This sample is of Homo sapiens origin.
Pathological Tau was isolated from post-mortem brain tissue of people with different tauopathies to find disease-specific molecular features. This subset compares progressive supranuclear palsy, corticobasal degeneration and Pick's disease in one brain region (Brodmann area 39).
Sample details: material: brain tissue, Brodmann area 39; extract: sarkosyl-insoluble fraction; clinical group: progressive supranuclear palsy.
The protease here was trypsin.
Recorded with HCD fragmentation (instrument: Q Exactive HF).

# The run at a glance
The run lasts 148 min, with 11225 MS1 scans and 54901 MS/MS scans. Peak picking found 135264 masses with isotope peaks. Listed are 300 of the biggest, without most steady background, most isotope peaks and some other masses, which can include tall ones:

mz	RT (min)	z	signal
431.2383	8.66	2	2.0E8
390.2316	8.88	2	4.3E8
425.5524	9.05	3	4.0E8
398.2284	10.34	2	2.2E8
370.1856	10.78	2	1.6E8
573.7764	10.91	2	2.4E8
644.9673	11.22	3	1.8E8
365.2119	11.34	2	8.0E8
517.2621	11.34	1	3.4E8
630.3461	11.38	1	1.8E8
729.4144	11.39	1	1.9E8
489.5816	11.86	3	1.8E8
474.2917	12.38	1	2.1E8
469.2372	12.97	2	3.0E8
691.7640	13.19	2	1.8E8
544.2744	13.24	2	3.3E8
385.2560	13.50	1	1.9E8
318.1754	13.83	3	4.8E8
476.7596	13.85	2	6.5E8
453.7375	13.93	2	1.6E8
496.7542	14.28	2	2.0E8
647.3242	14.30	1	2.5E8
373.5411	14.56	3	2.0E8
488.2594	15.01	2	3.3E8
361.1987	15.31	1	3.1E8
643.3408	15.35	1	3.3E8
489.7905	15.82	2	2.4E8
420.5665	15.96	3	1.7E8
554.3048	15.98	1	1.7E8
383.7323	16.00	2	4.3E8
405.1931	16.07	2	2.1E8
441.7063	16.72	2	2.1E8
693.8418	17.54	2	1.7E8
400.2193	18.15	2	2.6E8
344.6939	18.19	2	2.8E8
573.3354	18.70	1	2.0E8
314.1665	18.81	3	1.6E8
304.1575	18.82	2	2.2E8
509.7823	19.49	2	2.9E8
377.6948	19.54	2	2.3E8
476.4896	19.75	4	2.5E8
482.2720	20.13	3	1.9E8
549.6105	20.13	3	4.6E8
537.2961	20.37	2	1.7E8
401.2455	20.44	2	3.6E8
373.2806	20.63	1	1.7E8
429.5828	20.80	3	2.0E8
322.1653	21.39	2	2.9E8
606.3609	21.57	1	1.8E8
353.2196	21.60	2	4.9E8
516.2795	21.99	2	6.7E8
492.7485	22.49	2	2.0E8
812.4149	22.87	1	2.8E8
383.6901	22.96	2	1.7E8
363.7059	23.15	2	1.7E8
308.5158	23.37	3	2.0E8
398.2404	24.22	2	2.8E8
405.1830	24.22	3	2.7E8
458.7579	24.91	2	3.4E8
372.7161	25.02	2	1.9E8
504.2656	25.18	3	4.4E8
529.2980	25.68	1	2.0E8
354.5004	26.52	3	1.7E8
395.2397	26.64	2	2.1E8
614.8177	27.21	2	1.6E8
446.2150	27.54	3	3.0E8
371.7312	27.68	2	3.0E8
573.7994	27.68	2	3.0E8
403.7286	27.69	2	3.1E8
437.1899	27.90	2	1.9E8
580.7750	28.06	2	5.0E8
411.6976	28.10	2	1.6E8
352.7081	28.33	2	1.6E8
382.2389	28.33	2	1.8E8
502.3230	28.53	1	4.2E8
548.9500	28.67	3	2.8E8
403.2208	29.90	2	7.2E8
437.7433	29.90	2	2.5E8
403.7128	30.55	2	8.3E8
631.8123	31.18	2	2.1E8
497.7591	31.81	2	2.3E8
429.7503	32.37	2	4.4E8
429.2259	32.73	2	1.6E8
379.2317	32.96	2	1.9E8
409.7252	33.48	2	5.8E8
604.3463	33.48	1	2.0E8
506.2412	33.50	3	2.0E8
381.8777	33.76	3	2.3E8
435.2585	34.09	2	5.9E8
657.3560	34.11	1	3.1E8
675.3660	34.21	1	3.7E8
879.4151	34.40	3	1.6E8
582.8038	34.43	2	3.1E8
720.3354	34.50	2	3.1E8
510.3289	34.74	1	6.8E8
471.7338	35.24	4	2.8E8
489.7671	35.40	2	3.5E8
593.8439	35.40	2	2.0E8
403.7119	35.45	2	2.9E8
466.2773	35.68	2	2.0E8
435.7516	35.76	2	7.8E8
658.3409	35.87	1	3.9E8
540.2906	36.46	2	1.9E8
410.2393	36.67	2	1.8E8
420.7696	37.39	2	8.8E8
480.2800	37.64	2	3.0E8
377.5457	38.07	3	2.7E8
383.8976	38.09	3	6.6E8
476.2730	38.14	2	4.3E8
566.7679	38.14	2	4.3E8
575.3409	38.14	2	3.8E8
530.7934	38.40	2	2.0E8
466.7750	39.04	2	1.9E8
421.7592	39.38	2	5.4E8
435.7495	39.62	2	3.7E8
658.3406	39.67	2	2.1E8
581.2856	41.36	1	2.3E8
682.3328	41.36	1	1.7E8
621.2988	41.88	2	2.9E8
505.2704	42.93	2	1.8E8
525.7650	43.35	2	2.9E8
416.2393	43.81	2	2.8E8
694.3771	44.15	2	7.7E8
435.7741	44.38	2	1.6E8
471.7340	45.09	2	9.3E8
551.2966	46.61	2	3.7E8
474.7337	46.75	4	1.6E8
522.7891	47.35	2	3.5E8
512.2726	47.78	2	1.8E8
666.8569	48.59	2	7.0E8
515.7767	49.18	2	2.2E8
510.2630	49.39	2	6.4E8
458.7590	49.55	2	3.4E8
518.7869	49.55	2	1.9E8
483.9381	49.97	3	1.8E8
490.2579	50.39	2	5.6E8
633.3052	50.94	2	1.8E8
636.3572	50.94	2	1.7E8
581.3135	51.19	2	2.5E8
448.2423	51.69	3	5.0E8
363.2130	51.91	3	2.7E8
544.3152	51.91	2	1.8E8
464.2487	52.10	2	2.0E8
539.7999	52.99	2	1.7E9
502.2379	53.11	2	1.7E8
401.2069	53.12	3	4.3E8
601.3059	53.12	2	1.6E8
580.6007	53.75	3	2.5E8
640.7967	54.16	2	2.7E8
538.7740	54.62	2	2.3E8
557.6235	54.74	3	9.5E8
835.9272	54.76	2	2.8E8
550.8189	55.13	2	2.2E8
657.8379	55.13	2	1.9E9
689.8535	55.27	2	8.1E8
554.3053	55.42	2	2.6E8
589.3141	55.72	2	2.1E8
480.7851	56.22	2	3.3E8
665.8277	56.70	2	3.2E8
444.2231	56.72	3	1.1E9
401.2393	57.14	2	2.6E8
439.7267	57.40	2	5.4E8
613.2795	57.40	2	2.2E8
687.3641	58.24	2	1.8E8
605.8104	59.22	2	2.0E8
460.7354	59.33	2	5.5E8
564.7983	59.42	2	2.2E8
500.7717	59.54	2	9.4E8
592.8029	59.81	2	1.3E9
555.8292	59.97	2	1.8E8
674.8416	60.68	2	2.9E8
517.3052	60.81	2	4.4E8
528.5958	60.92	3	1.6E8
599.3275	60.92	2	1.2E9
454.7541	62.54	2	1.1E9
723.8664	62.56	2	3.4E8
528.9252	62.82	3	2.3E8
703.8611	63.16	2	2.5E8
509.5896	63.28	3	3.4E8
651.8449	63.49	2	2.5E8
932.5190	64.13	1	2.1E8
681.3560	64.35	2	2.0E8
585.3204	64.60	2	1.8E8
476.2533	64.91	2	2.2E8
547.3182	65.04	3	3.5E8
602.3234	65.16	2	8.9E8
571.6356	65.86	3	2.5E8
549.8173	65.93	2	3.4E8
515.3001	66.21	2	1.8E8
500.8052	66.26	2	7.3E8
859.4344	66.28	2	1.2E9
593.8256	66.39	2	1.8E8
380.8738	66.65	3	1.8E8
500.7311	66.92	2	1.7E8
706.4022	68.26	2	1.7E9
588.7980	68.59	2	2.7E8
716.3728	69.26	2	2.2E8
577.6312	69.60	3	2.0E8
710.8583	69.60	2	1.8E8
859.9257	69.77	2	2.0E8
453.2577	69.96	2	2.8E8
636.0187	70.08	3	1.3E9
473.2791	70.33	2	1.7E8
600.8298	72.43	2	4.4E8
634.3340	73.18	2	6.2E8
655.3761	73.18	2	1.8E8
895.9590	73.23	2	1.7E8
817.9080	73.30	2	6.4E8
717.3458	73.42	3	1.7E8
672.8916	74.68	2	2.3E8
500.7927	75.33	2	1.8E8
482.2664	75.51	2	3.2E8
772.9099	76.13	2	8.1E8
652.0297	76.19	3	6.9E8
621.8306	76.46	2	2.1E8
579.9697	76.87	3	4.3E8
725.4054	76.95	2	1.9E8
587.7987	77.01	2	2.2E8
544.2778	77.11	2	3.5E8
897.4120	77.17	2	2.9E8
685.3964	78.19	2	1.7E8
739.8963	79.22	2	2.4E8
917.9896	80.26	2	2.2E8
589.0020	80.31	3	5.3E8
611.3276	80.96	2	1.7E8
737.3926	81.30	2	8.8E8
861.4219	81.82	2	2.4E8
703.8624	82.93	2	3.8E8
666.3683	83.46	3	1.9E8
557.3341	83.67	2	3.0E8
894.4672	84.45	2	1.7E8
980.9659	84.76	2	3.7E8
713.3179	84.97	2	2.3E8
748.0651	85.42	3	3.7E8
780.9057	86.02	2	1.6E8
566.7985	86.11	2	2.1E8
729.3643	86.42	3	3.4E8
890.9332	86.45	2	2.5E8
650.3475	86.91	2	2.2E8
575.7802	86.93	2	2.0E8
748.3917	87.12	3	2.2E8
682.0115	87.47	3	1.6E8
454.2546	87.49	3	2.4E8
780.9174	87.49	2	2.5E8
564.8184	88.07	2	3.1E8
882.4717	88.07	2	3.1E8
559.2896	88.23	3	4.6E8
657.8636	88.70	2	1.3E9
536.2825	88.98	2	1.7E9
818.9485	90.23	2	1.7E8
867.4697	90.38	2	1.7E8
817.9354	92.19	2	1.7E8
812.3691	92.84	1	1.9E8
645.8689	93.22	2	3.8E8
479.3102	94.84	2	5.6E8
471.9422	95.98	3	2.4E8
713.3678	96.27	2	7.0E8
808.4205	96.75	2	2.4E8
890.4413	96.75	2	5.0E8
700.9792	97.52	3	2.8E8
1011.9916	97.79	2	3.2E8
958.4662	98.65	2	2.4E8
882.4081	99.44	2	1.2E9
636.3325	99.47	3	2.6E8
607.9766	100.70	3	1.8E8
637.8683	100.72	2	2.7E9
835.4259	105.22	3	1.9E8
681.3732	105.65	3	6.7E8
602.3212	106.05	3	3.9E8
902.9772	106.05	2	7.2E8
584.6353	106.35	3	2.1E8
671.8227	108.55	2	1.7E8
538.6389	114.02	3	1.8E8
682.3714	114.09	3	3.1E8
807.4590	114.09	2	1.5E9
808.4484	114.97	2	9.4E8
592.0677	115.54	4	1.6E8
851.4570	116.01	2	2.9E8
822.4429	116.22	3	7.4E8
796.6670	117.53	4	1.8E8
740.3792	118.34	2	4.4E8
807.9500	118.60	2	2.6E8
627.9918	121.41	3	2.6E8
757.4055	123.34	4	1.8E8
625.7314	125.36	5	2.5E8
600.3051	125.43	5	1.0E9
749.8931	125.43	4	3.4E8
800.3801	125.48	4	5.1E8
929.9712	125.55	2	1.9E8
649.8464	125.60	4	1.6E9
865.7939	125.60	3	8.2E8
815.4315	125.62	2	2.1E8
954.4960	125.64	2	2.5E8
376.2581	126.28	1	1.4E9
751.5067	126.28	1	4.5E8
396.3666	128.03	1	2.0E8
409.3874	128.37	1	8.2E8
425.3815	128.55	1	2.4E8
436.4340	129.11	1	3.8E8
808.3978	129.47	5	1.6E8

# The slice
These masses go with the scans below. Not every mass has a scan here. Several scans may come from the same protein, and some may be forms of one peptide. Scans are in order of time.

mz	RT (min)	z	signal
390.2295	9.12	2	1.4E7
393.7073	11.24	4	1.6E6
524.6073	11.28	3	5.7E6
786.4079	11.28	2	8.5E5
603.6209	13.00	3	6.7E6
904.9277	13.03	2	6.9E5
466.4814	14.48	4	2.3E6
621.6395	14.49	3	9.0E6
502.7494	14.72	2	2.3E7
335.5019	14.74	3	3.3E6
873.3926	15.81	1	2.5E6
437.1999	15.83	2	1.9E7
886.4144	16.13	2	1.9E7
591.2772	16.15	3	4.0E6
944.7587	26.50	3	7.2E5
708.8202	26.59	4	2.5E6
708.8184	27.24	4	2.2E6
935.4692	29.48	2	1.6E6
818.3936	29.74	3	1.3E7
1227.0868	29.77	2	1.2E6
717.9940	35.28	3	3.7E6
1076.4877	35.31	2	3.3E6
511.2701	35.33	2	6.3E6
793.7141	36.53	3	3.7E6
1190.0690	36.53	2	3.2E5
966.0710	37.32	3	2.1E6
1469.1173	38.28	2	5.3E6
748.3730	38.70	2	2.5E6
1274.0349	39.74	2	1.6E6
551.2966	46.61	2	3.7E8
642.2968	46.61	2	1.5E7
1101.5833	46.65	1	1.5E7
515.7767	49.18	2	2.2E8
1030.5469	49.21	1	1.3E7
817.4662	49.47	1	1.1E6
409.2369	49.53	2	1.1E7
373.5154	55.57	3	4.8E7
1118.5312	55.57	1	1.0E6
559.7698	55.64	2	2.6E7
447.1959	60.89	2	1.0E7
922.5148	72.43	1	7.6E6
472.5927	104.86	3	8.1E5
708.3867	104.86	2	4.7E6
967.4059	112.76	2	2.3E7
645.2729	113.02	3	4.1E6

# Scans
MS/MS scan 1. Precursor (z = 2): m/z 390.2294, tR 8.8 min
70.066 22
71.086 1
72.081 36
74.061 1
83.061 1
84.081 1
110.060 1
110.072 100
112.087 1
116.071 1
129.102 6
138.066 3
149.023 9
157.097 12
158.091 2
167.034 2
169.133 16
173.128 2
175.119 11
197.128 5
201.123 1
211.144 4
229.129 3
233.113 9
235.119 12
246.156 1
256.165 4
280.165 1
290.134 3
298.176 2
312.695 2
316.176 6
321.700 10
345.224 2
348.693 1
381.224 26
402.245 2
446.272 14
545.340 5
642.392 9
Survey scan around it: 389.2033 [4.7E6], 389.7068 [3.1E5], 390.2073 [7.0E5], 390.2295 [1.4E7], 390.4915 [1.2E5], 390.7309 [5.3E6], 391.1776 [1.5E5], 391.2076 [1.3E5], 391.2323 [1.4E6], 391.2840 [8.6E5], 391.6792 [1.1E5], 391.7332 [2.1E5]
Call: HPVTVAR
Match confidence: 99%
Identified fragments: y1+ = 175.119; y2+ = 246.156; y3+ = 345.224; y4+ = 446.272; y5+ = 545.340; y6+ = 642.392; y6++ = 321.700; b2+ = 235.119; y1-NH3+ = 158.091; y2-NH3+ = 229.129; y6-H2O++ = 312.695; b3-H2O+ = 316.176; prec-H2O++ = 381.224; internal PV-CO = 169.133; internal VT-CO = 173.128; internal PV = 197.128; internal VT = 201.123; internal PVT-H2O = 280.165; internal PVT = 298.176; immonium P = 70.066; immonium V = 72.081; immonium T = 74.061; immonium H = 110.072; immonium R-NH3 = 112.087

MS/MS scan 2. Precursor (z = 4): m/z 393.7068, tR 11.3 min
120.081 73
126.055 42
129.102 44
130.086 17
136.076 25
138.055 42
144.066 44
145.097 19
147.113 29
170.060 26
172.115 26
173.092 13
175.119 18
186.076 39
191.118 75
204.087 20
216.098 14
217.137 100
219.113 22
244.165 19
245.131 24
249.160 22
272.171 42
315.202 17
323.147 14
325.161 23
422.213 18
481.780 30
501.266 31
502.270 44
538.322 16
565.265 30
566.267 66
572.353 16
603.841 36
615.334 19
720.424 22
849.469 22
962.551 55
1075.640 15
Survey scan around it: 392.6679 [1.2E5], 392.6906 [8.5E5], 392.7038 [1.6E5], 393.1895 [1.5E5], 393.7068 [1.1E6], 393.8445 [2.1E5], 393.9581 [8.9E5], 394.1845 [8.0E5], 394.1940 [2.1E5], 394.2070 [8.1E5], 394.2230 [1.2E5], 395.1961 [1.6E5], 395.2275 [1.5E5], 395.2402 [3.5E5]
Call: MILESKTEKK + O-linked sugar of composition HexNAc1Hex1 (+365.132 Da) (site open)
Match confidence: 90%
Identified fragments: y1+ = 147.113; y6+ = 720.424; y7+ = 849.469; y8+ = 962.551; y8++ = 481.780; y9+ = 1075.640; y9++ = 538.322; b2+ = 245.131; y1-H2O+ = 129.102; y1-NH3+ = 130.086; a2+ = 217.137; HexNAc fragment oxonium = 138.055; HexNAc fragment oxonium = 144.066; HexNAc-H2O oxonium = 186.076; HexNAc oxonium = 204.087; Y0++ = 603.841

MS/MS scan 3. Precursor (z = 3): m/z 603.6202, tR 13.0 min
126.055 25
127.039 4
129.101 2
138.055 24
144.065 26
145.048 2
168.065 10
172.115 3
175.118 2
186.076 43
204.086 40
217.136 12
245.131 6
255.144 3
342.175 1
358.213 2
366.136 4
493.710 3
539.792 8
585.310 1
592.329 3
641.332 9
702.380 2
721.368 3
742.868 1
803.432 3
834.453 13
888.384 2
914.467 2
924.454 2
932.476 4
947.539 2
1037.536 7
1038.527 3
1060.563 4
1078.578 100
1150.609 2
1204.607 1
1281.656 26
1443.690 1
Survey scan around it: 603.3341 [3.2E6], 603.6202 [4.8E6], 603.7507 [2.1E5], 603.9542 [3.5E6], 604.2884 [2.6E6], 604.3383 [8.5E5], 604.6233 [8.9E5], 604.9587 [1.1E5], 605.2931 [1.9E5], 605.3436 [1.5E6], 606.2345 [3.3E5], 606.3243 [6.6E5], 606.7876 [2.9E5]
Call: MILESKTEK with O-linked sugar of composition HexNAc2Hex2 (+730.264 Da); the site is not settled
Match confidence: 90%
Identified fragments: y5+ = 592.329; y6+ = 721.368; y7+ = 834.453; y8+ = 947.539; b2+ = 245.131; b3+ = 358.213; b6+ = 702.380; b7+ = 803.432; b8+ = 932.476; y1-H2O+ = 129.101; b8-H2O+ = 914.467; a2+ = 217.136; HexNAc fragment oxonium = 138.055; HexNAc fragment oxonium = 144.065; HexNAc-2H2O oxonium = 168.065; HexNAc-H2O oxonium = 186.076; HexNAc oxonium = 204.086; HexHexNAc oxonium = 366.136; Y0++ = 539.792; Y1++ = 641.332; Y0+ = 1078.578; Y1+ = 1281.656

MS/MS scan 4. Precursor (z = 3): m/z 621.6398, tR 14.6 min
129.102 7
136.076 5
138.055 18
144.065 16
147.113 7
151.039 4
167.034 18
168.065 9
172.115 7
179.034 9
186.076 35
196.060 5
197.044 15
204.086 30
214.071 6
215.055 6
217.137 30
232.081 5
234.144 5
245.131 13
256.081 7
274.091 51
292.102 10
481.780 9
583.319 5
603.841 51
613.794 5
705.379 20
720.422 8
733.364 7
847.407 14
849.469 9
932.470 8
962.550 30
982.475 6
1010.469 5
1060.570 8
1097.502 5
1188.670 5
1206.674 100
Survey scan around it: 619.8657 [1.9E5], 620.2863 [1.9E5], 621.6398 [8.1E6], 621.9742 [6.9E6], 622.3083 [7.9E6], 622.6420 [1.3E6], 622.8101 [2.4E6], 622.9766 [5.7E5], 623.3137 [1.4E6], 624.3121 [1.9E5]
Call: MILESKTEKK and O-linked sugar of composition HexNAc1Hex1NeuAc1 (+656.228 Da), position not fixed by the fragments
Match confidence: 90%
Identified fragments: y1+ = 147.113; y6+ = 720.422; y7+ = 849.469; y8+ = 962.550; y8++ = 481.780; b2+ = 245.131; b8+ = 932.470; b9+ = 1060.570; y1-H2O+ = 129.102; a2+ = 217.137; HexNAc fragment oxonium = 138.055; HexNAc fragment oxonium = 144.065; HexNAc-2H2O oxonium = 168.065; HexNAc-H2O oxonium = 186.076; HexNAc oxonium = 204.086; NeuAc-H2O oxonium = 274.091; NeuAc oxonium = 292.102; Y0++ = 603.841; Y1++ = 705.379; Y0+ = 1206.674

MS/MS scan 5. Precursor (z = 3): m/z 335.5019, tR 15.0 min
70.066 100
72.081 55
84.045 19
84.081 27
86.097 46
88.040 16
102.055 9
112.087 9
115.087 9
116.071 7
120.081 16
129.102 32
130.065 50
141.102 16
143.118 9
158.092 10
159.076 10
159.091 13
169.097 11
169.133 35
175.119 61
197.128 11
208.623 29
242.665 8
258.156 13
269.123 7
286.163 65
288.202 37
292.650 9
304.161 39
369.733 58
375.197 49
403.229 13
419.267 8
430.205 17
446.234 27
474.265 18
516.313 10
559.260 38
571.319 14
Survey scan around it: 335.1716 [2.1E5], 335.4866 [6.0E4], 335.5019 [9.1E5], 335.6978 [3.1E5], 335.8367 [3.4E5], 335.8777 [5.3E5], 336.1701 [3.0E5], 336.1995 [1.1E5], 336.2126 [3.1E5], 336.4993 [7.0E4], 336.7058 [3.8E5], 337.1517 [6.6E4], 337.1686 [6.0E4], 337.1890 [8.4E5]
Call: RTWDAAER
Match confidence: 99%
Identified fragments: y1+ = 175.119; y2+ = 304.161; y3+ = 375.197; y4+ = 446.234; b2+ = 258.156; b4+ = 559.260; y1-NH3+ = 158.092; immonium E-H2O = 84.045; immonium D = 88.040; immonium E = 102.055; immonium R-NH3 = 112.087; immonium W = 159.091

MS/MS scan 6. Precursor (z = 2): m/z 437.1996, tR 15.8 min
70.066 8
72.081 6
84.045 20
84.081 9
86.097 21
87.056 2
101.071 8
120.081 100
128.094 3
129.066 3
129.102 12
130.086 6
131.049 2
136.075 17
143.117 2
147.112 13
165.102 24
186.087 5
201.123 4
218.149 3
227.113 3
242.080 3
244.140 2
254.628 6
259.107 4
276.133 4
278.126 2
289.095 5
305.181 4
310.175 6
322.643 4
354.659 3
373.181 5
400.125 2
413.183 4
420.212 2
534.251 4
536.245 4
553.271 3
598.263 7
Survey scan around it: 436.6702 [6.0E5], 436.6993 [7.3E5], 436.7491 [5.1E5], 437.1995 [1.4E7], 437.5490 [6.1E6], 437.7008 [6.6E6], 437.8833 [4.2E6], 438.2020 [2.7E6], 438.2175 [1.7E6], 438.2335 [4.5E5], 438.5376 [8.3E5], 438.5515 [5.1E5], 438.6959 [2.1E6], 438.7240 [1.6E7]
Call: FQGQCYK
Match confidence: 99%
Identified fragments: y1+ = 147.112; y2+ = 310.175; y3+ = 413.183; y5+ = 598.263; b2+ = 276.133; y1-H2O+ = 129.102; y1-NH3+ = 130.086; b2-NH3+ = 259.107; internal QG = 186.087; internal GQC = 289.095; immonium Q-NH3 = 84.045; immonium K-NH3 = 84.081; immonium Q = 101.071; immonium F = 120.081; immonium Y = 136.075

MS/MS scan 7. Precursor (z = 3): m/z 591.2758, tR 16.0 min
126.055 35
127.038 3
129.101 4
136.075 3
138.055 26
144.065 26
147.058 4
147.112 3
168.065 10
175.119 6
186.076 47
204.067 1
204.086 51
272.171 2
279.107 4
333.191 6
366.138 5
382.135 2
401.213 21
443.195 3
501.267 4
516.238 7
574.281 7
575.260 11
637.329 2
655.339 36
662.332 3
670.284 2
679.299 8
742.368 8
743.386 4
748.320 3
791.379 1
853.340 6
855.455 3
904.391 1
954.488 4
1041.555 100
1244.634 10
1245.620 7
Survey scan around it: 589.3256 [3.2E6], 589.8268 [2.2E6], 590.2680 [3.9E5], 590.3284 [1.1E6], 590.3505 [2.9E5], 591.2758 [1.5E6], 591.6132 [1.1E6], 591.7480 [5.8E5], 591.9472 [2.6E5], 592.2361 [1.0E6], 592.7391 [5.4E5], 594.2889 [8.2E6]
Call: VSLSPGPEQK with O-linked sugar of composition HexNAc2Hex2 (+730.264 Da); the site is not settled
Match confidence: 90%
Identified fragments: y1+ = 147.112; y4+ = 501.267; y6+ = 655.339; y7+ = 742.368; y8+ = 855.455; y1-H2O+ = 129.101; y6-H2O+ = 637.329; HexNAc fragment oxonium = 138.055; HexNAc fragment oxonium = 144.065; HexNAc-2H2O oxonium = 168.065; HexNAc-H2O oxonium = 186.076; HexNAc oxonium = 204.086; HexHexNAc oxonium = 366.138; Y0+ = 1041.555; Y1+ = 1244.634

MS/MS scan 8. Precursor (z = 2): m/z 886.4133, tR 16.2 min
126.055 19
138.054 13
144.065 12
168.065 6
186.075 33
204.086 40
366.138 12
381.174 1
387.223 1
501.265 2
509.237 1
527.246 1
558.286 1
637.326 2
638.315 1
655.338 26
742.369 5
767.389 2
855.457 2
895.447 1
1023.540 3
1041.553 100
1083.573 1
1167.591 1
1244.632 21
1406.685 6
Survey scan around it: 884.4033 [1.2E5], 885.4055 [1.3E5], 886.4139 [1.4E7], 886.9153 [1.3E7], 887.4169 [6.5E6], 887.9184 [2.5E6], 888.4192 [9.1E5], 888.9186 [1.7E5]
Call: VSLSPGPEQK with O-linked sugar of composition HexNAc2Hex2 (+730.264 Da) (unlocalised)
Match confidence: 90%
Identified fragments: y4+ = 501.265; y5+ = 558.286; y6+ = 655.338; y7+ = 742.369; y8+ = 855.457; b4+ = 387.223; b8+ = 767.389; b9+ = 895.447; y6-H2O+ = 637.326; y6-NH3+ = 638.315; HexNAc fragment oxonium = 138.054; HexNAc fragment oxonium = 144.065; HexNAc-2H2O oxonium = 168.065; HexNAc-H2O oxonium = 186.075; HexNAc oxonium = 204.086; HexHexNAc oxonium = 366.138; Y0+ = 1041.553; Y1+ = 1244.632; internal PGPE = 381.174; internal PGPEQ = 509.237

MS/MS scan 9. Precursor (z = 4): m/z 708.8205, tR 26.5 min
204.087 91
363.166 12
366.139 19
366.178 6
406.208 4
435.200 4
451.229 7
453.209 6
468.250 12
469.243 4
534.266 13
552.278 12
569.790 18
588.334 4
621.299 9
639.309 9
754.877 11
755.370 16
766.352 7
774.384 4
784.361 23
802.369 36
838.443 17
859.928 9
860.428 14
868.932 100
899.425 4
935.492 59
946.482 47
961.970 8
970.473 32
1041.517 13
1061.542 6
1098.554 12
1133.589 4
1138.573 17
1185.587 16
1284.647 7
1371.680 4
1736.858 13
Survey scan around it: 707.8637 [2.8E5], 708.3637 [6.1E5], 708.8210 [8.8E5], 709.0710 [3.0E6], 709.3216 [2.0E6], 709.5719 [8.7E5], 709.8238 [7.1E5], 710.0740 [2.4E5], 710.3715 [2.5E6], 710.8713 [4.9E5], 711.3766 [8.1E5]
Call: IDHSVSYPPGAVTEHK with O-linked sugar of composition HexNAc3Hex3 (+1095.397 Da); the site is not settled
Match confidence: 90%
Identified fragments: y8+ = 838.443; y9+ = 935.492; y9++ = 468.250; y10+ = 1098.554; y11+ = 1185.587; y12+ = 1284.647; y13+ = 1371.680; y14++ = 754.877; b3+ = 366.178; b4+ = 453.209; b5+ = 552.278; b6+ = 639.309; b7+ = 802.369; b8+ = 899.425; b4-H2O+ = 435.200; b5-H2O+ = 534.266; b6-H2O+ = 621.299; b7-H2O+ = 784.361; HexNAc oxonium = 204.087; HexHexNAc oxonium = 366.139; Y0++ = 868.932; Y1++ = 970.473; Y0+ = 1736.858

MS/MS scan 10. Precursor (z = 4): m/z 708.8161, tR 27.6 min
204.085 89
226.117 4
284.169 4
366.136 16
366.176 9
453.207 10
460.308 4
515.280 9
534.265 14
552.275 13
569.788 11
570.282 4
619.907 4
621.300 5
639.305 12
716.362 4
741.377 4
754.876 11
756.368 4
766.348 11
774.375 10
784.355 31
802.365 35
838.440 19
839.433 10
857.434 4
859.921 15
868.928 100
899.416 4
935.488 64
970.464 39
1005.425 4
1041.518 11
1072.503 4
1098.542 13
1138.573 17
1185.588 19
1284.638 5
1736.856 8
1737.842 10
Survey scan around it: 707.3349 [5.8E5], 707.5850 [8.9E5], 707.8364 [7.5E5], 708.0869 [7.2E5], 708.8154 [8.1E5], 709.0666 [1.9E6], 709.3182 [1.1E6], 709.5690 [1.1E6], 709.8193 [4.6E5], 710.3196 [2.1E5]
Call: IDHSVSYPPGAVTEHK with O-linked sugar of composition HexNAc3Hex3 (+1095.397 Da) (unlocalised)
Match confidence: 90%
Identified fragments: y2+ = 284.169; y7+ = 741.377; y8+ = 838.440; y9+ = 935.488; y10+ = 1098.542; y11+ = 1185.588; y12+ = 1284.638; y14++ = 754.876; b3+ = 366.176; b4+ = 453.207; b5+ = 552.275; b6+ = 639.305; b7+ = 802.365; b8+ = 899.416; b5-H2O+ = 534.265; b6-H2O+ = 621.300; b7-H2O+ = 784.355; a7+ = 774.375; HexNAc oxonium = 204.085; HexHexNAc oxonium = 366.136; Y0++ = 868.928; Y1++ = 970.464; Y0+ = 1736.856; internal PGA = 226.117

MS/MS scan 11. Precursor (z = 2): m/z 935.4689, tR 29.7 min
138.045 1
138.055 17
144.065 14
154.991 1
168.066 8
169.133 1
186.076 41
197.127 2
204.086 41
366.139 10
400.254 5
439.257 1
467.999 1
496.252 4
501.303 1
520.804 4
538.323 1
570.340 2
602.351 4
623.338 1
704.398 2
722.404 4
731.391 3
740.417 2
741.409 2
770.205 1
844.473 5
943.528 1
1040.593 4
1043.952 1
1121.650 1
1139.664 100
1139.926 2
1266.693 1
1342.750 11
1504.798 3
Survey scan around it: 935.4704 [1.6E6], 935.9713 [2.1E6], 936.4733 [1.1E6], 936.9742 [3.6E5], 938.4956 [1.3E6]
Call: VPVLETTPVGK, carrying O-linked sugar of composition HexNAc2Hex2 (+730.264 Da) at an undetermined site
Match confidence: 90%
Identified fragments: y4+ = 400.254; y5+ = 501.303; y6+ = 602.351; y7+ = 731.391; y8+ = 844.473; y10+ = 1040.593; y10++ = 520.804; b2+ = 197.127; b5+ = 538.323; b7+ = 740.417; b7-H2O+ = 722.404; a2+ = 169.133; HexNAc fragment oxonium = 138.055; HexNAc fragment oxonium = 144.065; HexNAc-2H2O oxonium = 168.066; HexNAc-H2O oxonium = 186.076; HexNAc oxonium = 204.086; HexHexNAc oxonium = 366.139; Y0++ = 570.340; Y0+ = 1139.664; Y1+ = 1342.750; internal PVLE = 439.257

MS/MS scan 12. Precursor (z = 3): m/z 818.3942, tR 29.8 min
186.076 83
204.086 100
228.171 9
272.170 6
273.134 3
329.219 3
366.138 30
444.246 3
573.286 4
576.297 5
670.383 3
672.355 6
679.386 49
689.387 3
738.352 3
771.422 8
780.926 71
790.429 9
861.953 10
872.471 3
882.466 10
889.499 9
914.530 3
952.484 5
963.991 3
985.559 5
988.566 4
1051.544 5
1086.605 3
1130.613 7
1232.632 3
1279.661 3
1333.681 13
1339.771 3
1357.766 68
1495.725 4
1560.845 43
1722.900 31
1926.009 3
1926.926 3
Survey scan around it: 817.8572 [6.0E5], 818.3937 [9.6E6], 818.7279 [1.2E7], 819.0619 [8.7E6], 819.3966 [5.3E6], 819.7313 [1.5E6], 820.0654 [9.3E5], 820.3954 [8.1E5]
Call: VKTDEVVTLTPR + O-linked sugar of composition HexNAc3Hex3 (+1095.397 Da) (site open)
Match confidence: 90%
Identified fragments: y2+ = 272.170; y8+ = 914.530; y10+ = 1130.613; b2+ = 228.171; b3+ = 329.219; b4+ = 444.246; b5+ = 573.286; b6+ = 672.355; b7+ = 771.422; b8+ = 872.471; b9+ = 985.559; b10+ = 1086.605; HexNAc-H2O oxonium = 186.076; HexNAc oxonium = 204.086; HexHexNAc oxonium = 366.138; Y0++ = 679.386; Y1++ = 780.926; Y0+ = 1357.766; Y1+ = 1560.845

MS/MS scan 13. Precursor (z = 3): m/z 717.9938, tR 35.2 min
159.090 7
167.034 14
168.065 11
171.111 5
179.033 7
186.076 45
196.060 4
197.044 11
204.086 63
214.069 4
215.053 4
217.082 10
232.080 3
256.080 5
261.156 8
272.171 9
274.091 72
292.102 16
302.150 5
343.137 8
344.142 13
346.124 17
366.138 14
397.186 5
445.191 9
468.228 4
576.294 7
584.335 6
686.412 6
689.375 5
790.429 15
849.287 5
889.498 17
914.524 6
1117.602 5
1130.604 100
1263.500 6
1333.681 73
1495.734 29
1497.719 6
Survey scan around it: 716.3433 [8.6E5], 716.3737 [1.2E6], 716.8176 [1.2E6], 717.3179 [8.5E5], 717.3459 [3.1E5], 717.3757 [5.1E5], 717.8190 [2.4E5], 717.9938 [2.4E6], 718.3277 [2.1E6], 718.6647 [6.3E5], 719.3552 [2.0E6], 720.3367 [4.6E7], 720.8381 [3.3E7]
Call: TDEVVTLTPR, carrying O-linked sugar of composition HexNAc2Hex2NeuAc1 (+1021.360 Da) at an undetermined site
Match confidence: 90%
Identified fragments: y2+ = 272.171; y6+ = 686.412; y8+ = 914.524; b2+ = 217.082; b3+ = 346.124; b4+ = 445.191; HexNAc-2H2O oxonium = 168.065; HexNAc-H2O oxonium = 186.076; HexNAc oxonium = 204.086; NeuAc-H2O oxonium = 274.091; NeuAc oxonium = 292.102; HexHexNAc oxonium = 366.138; Y0+ = 1130.604; Y1+ = 1333.681; internal DEV = 344.142

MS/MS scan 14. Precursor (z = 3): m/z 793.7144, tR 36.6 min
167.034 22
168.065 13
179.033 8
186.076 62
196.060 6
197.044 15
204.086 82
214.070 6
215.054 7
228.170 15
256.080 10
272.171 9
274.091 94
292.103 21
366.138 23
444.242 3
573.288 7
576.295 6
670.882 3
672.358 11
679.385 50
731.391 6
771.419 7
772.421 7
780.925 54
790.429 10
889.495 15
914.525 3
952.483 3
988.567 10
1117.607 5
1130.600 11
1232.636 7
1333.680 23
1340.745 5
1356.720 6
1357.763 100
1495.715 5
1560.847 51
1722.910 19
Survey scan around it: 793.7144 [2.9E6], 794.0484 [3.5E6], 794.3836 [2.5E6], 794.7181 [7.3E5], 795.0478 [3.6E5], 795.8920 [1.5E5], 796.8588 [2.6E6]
Call: VKTDEVVTLTPR with O-linked sugar of composition HexNAc2Hex2NeuAc1 (+1021.360 Da) (unlocalised)
Match confidence: 90%
Identified fragments: y2+ = 272.171; y8+ = 914.525; y10+ = 1130.600; b2+ = 228.170; b4+ = 444.242; b5+ = 573.288; b6+ = 672.358; b7+ = 771.419; HexNAc-2H2O oxonium = 168.065; HexNAc-H2O oxonium = 186.076; HexNAc oxonium = 204.086; NeuAc-H2O oxonium = 274.091; NeuAc oxonium = 292.103; HexHexNAc oxonium = 366.138; Y0++ = 679.385; Y1++ = 780.925; Y0+ = 1357.763; Y1+ = 1560.847; b7+ 13C = 772.421

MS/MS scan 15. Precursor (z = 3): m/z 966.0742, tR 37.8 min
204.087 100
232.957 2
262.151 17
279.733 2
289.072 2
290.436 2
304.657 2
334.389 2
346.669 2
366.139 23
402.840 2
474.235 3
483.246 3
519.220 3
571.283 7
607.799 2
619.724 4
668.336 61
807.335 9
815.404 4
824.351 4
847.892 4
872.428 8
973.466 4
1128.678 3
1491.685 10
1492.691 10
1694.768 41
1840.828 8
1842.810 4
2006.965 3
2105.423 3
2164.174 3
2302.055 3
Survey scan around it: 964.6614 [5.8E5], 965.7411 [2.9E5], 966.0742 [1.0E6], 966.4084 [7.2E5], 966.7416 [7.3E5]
Call: FEN[+1403.5073]QTGFPPPDSR as its M+1 isotope
Match confidence: 90%
Identified fragments: y2+ = 262.151; y4+ = 474.235; y5+ = 571.283; y6+ = 668.336; y7+ = 815.404; y8+ = 872.428; y9+ = 973.466; b4+ = 519.220; b7+ = 824.351; b7-NH3+ = 807.335; HexNAc oxonium = 204.087; HexHexNAc oxonium = 366.139; Y1++ = 847.892; Y0+ = 1491.685; Y1+ = 1694.768; Y1+Fuc+ = 1840.828; Y0+ 13C = 1492.691

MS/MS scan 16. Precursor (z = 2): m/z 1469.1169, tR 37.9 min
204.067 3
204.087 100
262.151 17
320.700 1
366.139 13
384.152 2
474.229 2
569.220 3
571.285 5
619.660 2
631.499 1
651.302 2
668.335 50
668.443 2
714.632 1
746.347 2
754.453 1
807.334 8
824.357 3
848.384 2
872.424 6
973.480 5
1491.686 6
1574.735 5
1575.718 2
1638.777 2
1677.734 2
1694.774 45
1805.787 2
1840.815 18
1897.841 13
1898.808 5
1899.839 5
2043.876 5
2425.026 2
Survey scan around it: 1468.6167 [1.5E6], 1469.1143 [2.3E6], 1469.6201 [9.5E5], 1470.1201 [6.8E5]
Call: FEN[+1444.5339]QTGFPPPDSR as its M+1 isotope
Match confidence: 90%
Identified fragments: y2+ = 262.151; y4+ = 474.229; y5+ = 571.285; y6+ = 668.335; y8+ = 872.424; y9+ = 973.480; b7+ = 824.357; y6-NH3+ = 651.302; b7-NH3+ = 807.334; HexNAc oxonium = 204.087; HexHexNAc oxonium = 366.139; Y0++ = 746.347; Y0+ = 1491.686; Y1+ = 1694.774; Y1+Fuc+ = 1840.815; Y2+ = 1897.841

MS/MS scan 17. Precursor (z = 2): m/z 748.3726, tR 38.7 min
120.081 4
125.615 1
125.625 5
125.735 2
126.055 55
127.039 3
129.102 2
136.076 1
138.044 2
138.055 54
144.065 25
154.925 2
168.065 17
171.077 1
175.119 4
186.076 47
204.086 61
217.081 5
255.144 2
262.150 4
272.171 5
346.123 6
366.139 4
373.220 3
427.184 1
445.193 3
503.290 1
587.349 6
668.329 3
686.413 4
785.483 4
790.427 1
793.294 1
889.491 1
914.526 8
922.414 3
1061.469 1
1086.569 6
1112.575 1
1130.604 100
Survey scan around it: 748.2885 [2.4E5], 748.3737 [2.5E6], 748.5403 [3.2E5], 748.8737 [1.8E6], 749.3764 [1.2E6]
Call: TDEVVTLTPR plus O-linked sugar of composition HexNAc1Hex1 (+365.132 Da), site not determined
Match confidence: 90%
Identified fragments: y1+ = 175.119; y2+ = 272.171; y3+ = 373.220; y5+ = 587.349; y6+ = 686.413; y7+ = 785.483; y8+ = 914.526; b2+ = 217.081; b3+ = 346.123; b4+ = 445.193; y2-NH3+ = 255.144; b4-H2O+ = 427.184; HexNAc fragment oxonium = 138.055; HexNAc fragment oxonium = 144.065; HexNAc-2H2O oxonium = 168.065; HexNAc-H2O oxonium = 186.076; HexNAc oxonium = 204.086; HexHexNAc oxonium = 366.139; Y0+ = 1130.604

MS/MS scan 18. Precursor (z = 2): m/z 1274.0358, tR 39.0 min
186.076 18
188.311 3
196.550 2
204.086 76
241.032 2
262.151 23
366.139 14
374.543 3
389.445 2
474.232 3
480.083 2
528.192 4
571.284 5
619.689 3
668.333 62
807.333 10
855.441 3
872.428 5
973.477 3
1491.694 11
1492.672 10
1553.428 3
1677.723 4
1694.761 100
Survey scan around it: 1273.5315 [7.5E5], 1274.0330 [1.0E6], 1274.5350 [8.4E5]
Call: FEN[+1054.3700]QTGFPPPDSR as its M+1 isotope
Match confidence: 90%
Identified fragments: y2+ = 262.151; y4+ = 474.232; y5+ = 571.284; y6+ = 668.333; y8+ = 872.428; y9+ = 973.477; b7-NH3+ = 807.333; HexNAc-H2O oxonium = 186.076; HexNAc oxonium = 204.086; HexHexNAc oxonium = 366.139; Hex2HexNAc oxonium = 528.192; Y0+ = 1491.694; Y1+ = 1694.761

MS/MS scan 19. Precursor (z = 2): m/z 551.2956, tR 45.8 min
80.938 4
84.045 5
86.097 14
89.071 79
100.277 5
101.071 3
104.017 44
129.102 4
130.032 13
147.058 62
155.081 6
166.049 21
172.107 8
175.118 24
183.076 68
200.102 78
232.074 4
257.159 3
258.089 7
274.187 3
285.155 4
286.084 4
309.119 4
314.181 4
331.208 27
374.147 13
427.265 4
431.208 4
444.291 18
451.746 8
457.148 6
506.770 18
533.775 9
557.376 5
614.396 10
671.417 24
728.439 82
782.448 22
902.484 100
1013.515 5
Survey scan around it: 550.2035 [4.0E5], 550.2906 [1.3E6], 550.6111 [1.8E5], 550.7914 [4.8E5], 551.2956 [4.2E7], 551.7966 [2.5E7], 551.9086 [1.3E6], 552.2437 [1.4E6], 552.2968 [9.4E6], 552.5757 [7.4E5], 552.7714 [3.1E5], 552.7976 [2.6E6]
Call: AQC[+71.0371]GGGLLGVR
Match confidence: 90%
Identified fragments: y1+ = 175.118; y2+ = 274.187; y3+ = 331.208; y4+ = 444.291; y5+ = 557.376; y6+ = 614.396; y7+ = 671.417; y8+ = 728.439; y9+ = 902.484; y9++ = 451.746; b2+ = 200.102; b3+ = 374.147; y2-NH3+ = 257.159; y3-NH3+ = 314.181; y4-NH3+ = 427.265; y10-NH3+ = 1013.515; b2-NH3+ = 183.076; a2+ = 172.107; internal C[+71.0371]G = 232.074; internal GGGL = 285.155; immonium Q-NH3 = 84.045; immonium L/I = 86.097; immonium Q = 101.071

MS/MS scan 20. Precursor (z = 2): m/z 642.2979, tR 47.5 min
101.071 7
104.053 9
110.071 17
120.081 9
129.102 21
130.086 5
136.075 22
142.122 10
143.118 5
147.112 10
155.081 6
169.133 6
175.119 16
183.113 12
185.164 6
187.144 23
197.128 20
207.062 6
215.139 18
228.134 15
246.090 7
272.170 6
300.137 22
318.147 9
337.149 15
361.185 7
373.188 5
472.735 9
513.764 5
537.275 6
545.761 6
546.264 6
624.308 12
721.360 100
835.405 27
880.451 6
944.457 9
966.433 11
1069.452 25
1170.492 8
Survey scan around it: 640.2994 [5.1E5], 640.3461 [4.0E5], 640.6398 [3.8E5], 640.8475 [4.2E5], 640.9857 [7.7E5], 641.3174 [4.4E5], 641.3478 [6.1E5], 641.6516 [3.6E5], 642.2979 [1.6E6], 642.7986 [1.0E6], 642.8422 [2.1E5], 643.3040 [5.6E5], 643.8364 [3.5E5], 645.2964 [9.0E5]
Call: ITCMNPSAYQR
Match confidence: 99%
Identified fragments: y1+ = 175.119; y4+ = 537.275; y5+ = 624.308; y6+ = 721.360; y6++ = 361.185; y7+ = 835.405; y8+ = 966.433; y9+ = 1069.452; y10+ = 1170.492; b2+ = 215.139; b3+ = 318.147; b2-H2O+ = 197.128; b3-H2O+ = 300.137; a2+ = 187.144; internal MN = 246.090; immonium Q = 101.071; immonium M = 104.053; immonium Y = 136.075

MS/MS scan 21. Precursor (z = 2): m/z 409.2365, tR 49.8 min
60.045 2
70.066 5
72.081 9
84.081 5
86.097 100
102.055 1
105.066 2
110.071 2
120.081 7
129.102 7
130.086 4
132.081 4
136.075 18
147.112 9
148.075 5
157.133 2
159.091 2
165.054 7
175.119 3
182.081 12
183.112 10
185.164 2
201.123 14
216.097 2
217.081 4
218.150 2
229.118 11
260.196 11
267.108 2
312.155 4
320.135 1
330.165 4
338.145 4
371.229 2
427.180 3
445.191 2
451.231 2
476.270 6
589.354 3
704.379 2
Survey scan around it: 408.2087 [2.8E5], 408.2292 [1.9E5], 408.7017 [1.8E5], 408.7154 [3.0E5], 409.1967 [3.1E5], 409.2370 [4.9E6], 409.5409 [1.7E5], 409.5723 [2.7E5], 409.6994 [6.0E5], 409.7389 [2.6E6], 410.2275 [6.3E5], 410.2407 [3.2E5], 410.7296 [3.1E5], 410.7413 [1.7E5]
Call: LDISEIK
Match confidence: 98%
Identified fragments: y1+ = 147.112; y2+ = 260.196; y4+ = 476.270; y5+ = 589.354; y6+ = 704.379; b2+ = 229.118; y1-H2O+ = 129.102; y1-NH3+ = 130.086; y3-H2O+ = 371.229; a2+ = 201.123; internal SE = 217.081; internal ISE-H2O = 312.155; internal ISE = 330.165; internal DISE = 445.191; immonium S = 60.045; immonium K-NH3 = 84.081; immonium L/I = 86.097; immonium E = 102.055

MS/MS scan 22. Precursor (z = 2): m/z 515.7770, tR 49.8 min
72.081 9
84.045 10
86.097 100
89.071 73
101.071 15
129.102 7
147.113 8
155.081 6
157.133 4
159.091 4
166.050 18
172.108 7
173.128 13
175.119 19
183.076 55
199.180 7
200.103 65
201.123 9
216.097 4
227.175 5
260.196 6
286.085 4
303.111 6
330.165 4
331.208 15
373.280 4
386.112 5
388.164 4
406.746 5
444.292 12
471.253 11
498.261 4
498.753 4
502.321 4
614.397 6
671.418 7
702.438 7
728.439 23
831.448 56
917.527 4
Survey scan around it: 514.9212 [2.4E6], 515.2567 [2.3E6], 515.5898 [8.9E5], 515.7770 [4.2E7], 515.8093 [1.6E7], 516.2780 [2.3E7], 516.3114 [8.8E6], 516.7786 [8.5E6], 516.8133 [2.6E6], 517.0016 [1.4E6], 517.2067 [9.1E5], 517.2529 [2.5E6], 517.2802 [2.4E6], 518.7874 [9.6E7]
Relative to scan 19, this peptide measures about 71.04 Da lighter. Shared peaks include that scan's b2+, y1+, y3+, y4+, y6+, y7+ and y8+. Moved by the same mass: scan 19's b3+ to 303.111, y9+ to 831.448.
Call: AQCGGGLLGVR
Match confidence: 99%
Identified fragments: y1+ = 175.119; y3+ = 331.208; y4+ = 444.292; y6+ = 614.397; y7+ = 671.418; y8+ = 728.439; y9+ = 831.448; b2+ = 200.103; b3+ = 303.111; b2-NH3+ = 183.076; b3-NH3+ = 286.085; a2+ = 172.108; internal LL-CO = 199.180; internal LL = 227.175; immonium V = 72.081; immonium Q-NH3 = 84.045; immonium L/I = 86.097; immonium Q = 101.071
Likely also present: ISQTVEILK (2+, m/z 515.81): y1+ = 147.113; b2+ = 201.123; y2+ = 260.196; y3+ = 373.280; y4+ = 502.321; y6+ = 702.438; y8+ = 917.527

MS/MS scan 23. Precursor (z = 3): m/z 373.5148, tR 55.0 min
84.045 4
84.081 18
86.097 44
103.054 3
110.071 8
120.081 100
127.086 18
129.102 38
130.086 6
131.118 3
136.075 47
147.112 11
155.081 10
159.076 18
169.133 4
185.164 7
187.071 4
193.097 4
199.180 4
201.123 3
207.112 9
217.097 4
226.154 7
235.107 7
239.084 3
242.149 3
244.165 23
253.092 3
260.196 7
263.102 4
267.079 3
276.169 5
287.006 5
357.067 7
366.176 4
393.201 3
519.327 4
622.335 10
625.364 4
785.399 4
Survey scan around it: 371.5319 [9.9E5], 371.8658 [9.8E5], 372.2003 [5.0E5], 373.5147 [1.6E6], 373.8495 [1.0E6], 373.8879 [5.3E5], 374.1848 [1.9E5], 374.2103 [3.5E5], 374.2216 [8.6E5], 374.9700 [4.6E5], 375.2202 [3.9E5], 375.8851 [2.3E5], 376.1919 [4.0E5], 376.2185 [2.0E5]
Call: FDAYCFKPK
Match confidence: 99%
Identified fragments: y1+ = 147.112; y2+ = 244.165; y4+ = 519.327; y5+ = 622.335; y6+ = 785.399; y6++ = 393.201; b2+ = 263.102; y1-H2O+ = 129.102; y1-NH3+ = 130.086; y2-H2O+ = 226.154; a2+ = 235.107; internal DA-CO = 159.076; internal DA = 187.071; internal YC-CO = 239.084; internal YC = 267.079; internal FK = 276.169; immonium K-NH3 = 84.081; immonium F = 120.081; immonium Y = 136.075

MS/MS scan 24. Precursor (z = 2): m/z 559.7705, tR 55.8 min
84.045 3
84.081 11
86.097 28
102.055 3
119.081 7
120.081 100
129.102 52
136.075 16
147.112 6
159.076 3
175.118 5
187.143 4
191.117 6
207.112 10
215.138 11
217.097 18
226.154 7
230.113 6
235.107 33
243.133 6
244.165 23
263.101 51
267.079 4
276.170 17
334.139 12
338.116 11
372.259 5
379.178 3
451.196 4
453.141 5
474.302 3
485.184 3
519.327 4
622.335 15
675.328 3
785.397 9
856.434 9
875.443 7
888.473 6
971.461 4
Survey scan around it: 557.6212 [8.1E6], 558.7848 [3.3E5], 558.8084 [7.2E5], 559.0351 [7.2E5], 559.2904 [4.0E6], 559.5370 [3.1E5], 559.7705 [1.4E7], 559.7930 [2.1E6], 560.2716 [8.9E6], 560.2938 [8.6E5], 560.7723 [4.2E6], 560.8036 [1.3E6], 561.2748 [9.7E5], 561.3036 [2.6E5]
The same neutral mass as scan 23, at another charge. Recurring here: scan 23's b2+, y1+, y2+, y4+, y5+ and y6+.
Call: FDAYCFKPK
Match confidence: 99%
Identified fragments: y1+ = 147.112; y2+ = 244.165; y3+ = 372.259; y4+ = 519.327; y5+ = 622.335; y6+ = 785.397; y7+ = 856.434; y8+ = 971.461; b2+ = 263.101; b3+ = 334.139; y1-H2O+ = 129.102; y2-H2O+ = 226.154; a2+ = 235.107; internal YC = 267.079; internal FK = 276.170; internal AYC = 338.116; internal CFK = 379.178; internal DAYC = 453.141; internal AYCF = 485.184; immonium K-NH3 = 84.081; immonium F = 120.081; immonium Y = 136.075

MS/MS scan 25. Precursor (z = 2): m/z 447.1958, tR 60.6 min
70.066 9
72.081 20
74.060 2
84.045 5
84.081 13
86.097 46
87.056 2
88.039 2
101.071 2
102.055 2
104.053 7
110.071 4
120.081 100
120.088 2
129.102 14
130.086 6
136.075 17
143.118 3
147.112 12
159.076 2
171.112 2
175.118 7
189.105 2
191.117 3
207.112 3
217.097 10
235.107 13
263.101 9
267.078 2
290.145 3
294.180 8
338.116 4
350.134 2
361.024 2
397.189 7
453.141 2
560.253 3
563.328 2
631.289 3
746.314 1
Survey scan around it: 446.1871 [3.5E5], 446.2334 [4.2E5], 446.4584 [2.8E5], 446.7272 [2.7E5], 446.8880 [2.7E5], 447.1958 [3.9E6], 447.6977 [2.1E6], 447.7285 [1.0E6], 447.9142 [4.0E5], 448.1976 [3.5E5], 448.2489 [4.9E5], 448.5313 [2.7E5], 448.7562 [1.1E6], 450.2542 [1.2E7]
Relative to scan 23, the neutral mass is about 225.15 Da lighter. Recurring here: that scan's b2+ and y1+. Moved by the same mass: that scan's y4+ to 294.180 (y2+ here), y5+ to 397.189 (y3+ here), y6+ to 560.253 (y4+ here).
Call: FDAYCFK
Match confidence: 99%
Identified fragments: y1+ = 147.112; y2+ = 294.180; y3+ = 397.189; y4+ = 560.253; y5+ = 631.289; y6+ = 746.314; b2+ = 263.101; y1-H2O+ = 129.102; y1-NH3+ = 130.086; a2+ = 235.107; internal YC = 267.078; internal AYC = 338.116; internal DAY = 350.134; internal DAYC = 453.141; immonium K-NH3 = 84.081; immonium D = 88.039; immonium F = 120.081; immonium Y = 136.075

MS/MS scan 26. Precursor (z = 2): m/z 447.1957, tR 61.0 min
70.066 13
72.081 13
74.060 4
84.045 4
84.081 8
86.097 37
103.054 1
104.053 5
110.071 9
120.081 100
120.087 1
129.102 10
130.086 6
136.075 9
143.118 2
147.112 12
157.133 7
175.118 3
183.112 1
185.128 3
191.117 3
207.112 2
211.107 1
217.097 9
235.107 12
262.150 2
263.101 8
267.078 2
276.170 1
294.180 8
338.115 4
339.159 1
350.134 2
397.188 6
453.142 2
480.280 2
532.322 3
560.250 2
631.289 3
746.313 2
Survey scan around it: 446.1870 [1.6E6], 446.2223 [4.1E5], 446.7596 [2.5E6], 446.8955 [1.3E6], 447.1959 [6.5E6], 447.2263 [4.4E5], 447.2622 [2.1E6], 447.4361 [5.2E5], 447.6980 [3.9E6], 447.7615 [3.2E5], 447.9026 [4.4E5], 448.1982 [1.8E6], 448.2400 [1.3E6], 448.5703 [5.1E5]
The same precursor as scan 25 and at about the same time. The peaks in common include scan 25's b2+, y1+, y2+, y3+, y4+, y5+ and y6+.
Call: FDAYCFK
Match confidence: 99%
Identified fragments: y1+ = 147.112; y2+ = 294.180; y3+ = 397.188; y4+ = 560.250; y5+ = 631.289; y6+ = 746.313; b2+ = 263.101; y1-H2O+ = 129.102; y1-NH3+ = 130.086; y2-H2O+ = 276.170; a2+ = 235.107; internal YC = 267.078; internal AYC = 338.115; internal DAY = 350.134; internal DAYC = 453.142; immonium K-NH3 = 84.081; immonium F = 120.081; immonium Y = 136.075

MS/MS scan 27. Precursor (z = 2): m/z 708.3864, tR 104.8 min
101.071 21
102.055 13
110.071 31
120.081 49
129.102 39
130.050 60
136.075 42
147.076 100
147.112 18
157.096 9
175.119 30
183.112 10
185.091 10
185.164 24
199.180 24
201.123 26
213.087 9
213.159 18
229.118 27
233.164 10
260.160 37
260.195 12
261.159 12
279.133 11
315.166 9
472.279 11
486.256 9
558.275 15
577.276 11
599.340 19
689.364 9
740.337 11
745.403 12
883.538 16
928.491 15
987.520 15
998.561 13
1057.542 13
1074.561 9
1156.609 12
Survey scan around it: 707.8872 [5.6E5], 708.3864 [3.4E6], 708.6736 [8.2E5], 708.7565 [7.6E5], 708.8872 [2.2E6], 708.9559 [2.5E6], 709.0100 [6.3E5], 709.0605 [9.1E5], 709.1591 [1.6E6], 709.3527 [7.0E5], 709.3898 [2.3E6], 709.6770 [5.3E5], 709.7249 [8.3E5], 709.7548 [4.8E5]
Compared with scan 21, this peptide measures about 598.30 Da heavier. Recurring here: scan 21's b2+. Moved by the same mass: scan 21's y1+ to 745.403 (y6+ here), y4+ to 1074.561 (y9+ here).
Call: LDISEIKEEVLQ
Match confidence: 99%
Identified fragments: y1+ = 147.076; y2+ = 260.160; y6+ = 745.403; y8+ = 987.520; y9+ = 1074.561; b2+ = 229.118; b5+ = 558.275; b8+ = 928.491; b9+ = 1057.542; b10+ = 1156.609; y1-NH3+ = 130.050; a2+ = 201.123; internal VL-CO = 185.164; internal VL = 213.159; internal KEEV = 486.256; immonium Q = 101.071; immonium E = 102.055

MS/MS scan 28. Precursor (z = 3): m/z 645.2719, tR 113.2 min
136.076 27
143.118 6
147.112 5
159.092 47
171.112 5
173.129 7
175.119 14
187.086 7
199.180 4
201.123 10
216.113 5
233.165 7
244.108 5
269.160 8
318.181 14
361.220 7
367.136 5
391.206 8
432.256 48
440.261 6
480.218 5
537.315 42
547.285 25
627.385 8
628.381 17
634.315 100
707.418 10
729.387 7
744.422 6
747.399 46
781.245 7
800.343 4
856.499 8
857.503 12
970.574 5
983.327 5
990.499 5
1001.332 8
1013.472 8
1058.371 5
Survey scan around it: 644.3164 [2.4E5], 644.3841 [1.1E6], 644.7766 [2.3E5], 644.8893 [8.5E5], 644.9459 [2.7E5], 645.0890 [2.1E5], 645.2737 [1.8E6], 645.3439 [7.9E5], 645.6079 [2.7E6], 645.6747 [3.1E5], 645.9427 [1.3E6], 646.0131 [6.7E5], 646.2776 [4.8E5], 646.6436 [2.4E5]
Call: N[+0.9840]GFDQCDYGWLSDASVR
Match confidence: 95%
Identified fragments: y1+ = 175.119; y3+ = 361.220; y4+ = 432.256; y5+ = 547.285; y6+ = 634.315; y7+ = 747.399; y9+ = 990.499; b7+ = 781.245; b9+ = 1001.332; y7-H2O+ = 729.387; b9-H2O+ = 983.327; internal LS-CO = 173.129; internal LS = 201.123; internal GW-CO = 216.113; internal GW = 244.108; immonium Y = 136.076; immonium W = 159.092

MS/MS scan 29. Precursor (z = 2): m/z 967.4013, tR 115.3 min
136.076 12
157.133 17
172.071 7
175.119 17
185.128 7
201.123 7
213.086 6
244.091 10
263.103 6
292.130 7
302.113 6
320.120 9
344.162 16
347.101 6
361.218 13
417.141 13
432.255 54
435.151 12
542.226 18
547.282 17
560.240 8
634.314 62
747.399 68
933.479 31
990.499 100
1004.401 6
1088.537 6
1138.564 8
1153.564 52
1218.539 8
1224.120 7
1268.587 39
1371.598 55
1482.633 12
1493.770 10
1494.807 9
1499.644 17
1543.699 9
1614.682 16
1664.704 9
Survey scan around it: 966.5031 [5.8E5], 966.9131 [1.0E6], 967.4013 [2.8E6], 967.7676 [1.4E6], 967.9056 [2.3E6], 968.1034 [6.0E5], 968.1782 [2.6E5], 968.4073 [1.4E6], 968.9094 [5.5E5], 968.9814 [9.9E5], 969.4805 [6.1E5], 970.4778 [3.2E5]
Same neutral mass as scan 28, in a different charge state, but 2 min later. The peaks in common include scan 28's y1+, y3+, y4+, y5+, y6+, y7+ and y9+.
Call: N[+0.9840]GFDQCDYGWLSDASVR
Match confidence: 80%
Could also be: something else (prob. 20%)
Identified fragments: y1+ = 175.119; y3+ = 361.218; y4+ = 432.255; y5+ = 547.282; y6+ = 634.314; y7+ = 747.399; y8+ = 933.479; y9+ = 990.499; y10+ = 1153.564; y11+ = 1268.587; y12+ = 1371.598; y13+ = 1499.644; y14+ = 1614.682; b3+ = 320.120; b4+ = 435.151; y13-NH3+ = 1482.633; b3-H2O+ = 302.113; b4-H2O+ = 417.141; a3+ = 292.130; internal LS = 201.123; internal DQ = 244.091; internal FD = 263.103; internal DQC = 347.101; immonium Y = 136.076

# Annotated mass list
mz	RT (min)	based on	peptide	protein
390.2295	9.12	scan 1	HPVTVAR	VCAN
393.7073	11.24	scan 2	MILESKTEKK + O-linked sugar of composition HexNAc1Hex1 (+365.132 Da) (site open)	VCAN
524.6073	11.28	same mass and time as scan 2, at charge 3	MILESKTEKK + O-linked sugar of composition HexNAc1Hex1 (+365.132 Da) (site open)	VCAN
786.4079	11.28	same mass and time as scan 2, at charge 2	MILESKTEKK + O-linked sugar of composition HexNAc1Hex1 (+365.132 Da) (site open)	VCAN
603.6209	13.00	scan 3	MILESKTEK, carrying O-linked sugar of composition HexNAc2Hex2 (+730.264 Da) at an undetermined site	VCAN
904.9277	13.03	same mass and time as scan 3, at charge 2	MILESKTEK + O-linked sugar of composition HexNAc2Hex2 (+730.264 Da) (site open)	VCAN
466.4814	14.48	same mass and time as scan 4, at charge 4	MILESKTEKK, carrying O-linked sugar of composition HexNAc1Hex1NeuAc1 (+656.228 Da) at an undetermined site	VCAN
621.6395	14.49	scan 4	MILESKTEKK, carrying O-linked sugar of composition HexNAc1Hex1NeuAc1 (+656.228 Da) at an undetermined site	VCAN
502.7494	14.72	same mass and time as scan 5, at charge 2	RTWDAAER	VCAN
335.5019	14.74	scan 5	RTWDAAER	VCAN
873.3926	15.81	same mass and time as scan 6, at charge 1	FQGQCYK	VCAN
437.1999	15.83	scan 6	FQGQCYK	VCAN
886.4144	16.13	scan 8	VSLSPGPEQK with O-linked sugar of composition HexNAc2Hex2 (+730.264 Da); the site is not settled	VCAN
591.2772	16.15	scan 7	VSLSPGPEQK with O-linked sugar of composition HexNAc2Hex2 (+730.264 Da) (unlocalised)	VCAN
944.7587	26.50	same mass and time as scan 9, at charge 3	IDHSVSYPPGAVTEHK plus O-linked sugar of composition HexNAc3Hex3 (+1095.397 Da), site not determined	VCAN
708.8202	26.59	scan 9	IDHSVSYPPGAVTEHK with O-linked sugar of composition HexNAc3Hex3 (+1095.397 Da); the site is not settled	VCAN
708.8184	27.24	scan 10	IDHSVSYPPGAVTEHK plus O-linked sugar of composition HexNAc3Hex3 (+1095.397 Da), site not determined	VCAN
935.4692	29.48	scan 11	VPVLETTPVGK + O-linked sugar of composition HexNAc2Hex2 (+730.264 Da) (site open)	VCAN
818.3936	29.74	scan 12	VKTDEVVTLTPR, carrying O-linked sugar of composition HexNAc3Hex3 (+1095.397 Da) at an undetermined site	VCAN
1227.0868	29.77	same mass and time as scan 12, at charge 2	VKTDEVVTLTPR and O-linked sugar of composition HexNAc3Hex3 (+1095.397 Da), position not fixed by the fragments	VCAN
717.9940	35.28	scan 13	TDEVVTLTPR and O-linked sugar of composition HexNAc2Hex2NeuAc1 (+1021.360 Da), position not fixed by the fragments	VCAN
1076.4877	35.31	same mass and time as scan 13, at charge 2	TDEVVTLTPR, carrying O-linked sugar of composition HexNAc2Hex2NeuAc1 (+1021.360 Da) at an undetermined site	VCAN
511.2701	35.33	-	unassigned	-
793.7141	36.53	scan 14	VKTDEVVTLTPR and O-linked sugar of composition HexNAc2Hex2NeuAc1 (+1021.360 Da), position not fixed by the fragments	VCAN
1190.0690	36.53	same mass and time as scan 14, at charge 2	VKTDEVVTLTPR plus O-linked sugar of composition HexNAc2Hex2NeuAc1 (+1021.360 Da), site not determined	VCAN
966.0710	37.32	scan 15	FEN[+1403.5073]QTGFPPPDSR as its M+1 isotope	VCAN
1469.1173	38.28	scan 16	FEN[+1444.5339]QTGFPPPDSR as its M+1 isotope	VCAN
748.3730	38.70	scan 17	TDEVVTLTPR plus O-linked sugar of composition HexNAc1Hex1 (+365.132 Da), site not determined	VCAN
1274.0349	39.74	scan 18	FEN[+1054.3700]QTGFPPPDSR as its M+1 isotope	VCAN
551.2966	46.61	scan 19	AQC[+71.0371]GGGLLGVR	VCAN
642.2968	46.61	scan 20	ITCMNPSAYQR	VCAN
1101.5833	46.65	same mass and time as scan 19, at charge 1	AQC[+71.0371]GGGLLGVR	VCAN
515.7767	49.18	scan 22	AQCGGGLLGVR	VCAN
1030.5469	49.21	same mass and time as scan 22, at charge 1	AQCGGGLLGVR	VCAN
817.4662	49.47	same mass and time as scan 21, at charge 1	LDISEIK	VCAN
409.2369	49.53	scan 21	LDISEIK	VCAN
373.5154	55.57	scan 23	FDAYCFKPK	VCAN
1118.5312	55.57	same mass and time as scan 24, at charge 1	FDAYCFKPK	VCAN
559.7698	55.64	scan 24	FDAYCFKPK	VCAN
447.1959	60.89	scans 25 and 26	FDAYCFK	VCAN
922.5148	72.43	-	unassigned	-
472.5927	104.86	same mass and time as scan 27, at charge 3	LDISEIKEEVLQ	VCAN
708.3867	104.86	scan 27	LDISEIKEEVLQ	VCAN
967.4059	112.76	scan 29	N[+0.9840]GFDQCDYGWLSDASVR (uncertain)	VCAN, if the peptide is right
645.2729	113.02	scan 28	N[+0.9840]GFDQCDYGWLSDASVR	VCAN

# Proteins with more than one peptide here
- Scans 1, 2, 3, 4, 5, 6, 7, 8, 9, 10, 11, 12, 13, 14, 15, 16, 17, 18, 19, 20, 21, 22, 23, 24, 25, 26, 27 and 28: 18 peptides of Versican core protein (VCAN, P13611). These scans cover residues 289-323, 328-349, 450-461, 525-534, 1087-1125, 1130-1139, 3176-3182, 3188-3195 and 3350-3360 of its 3396 residues. Scan 29 may belong here too.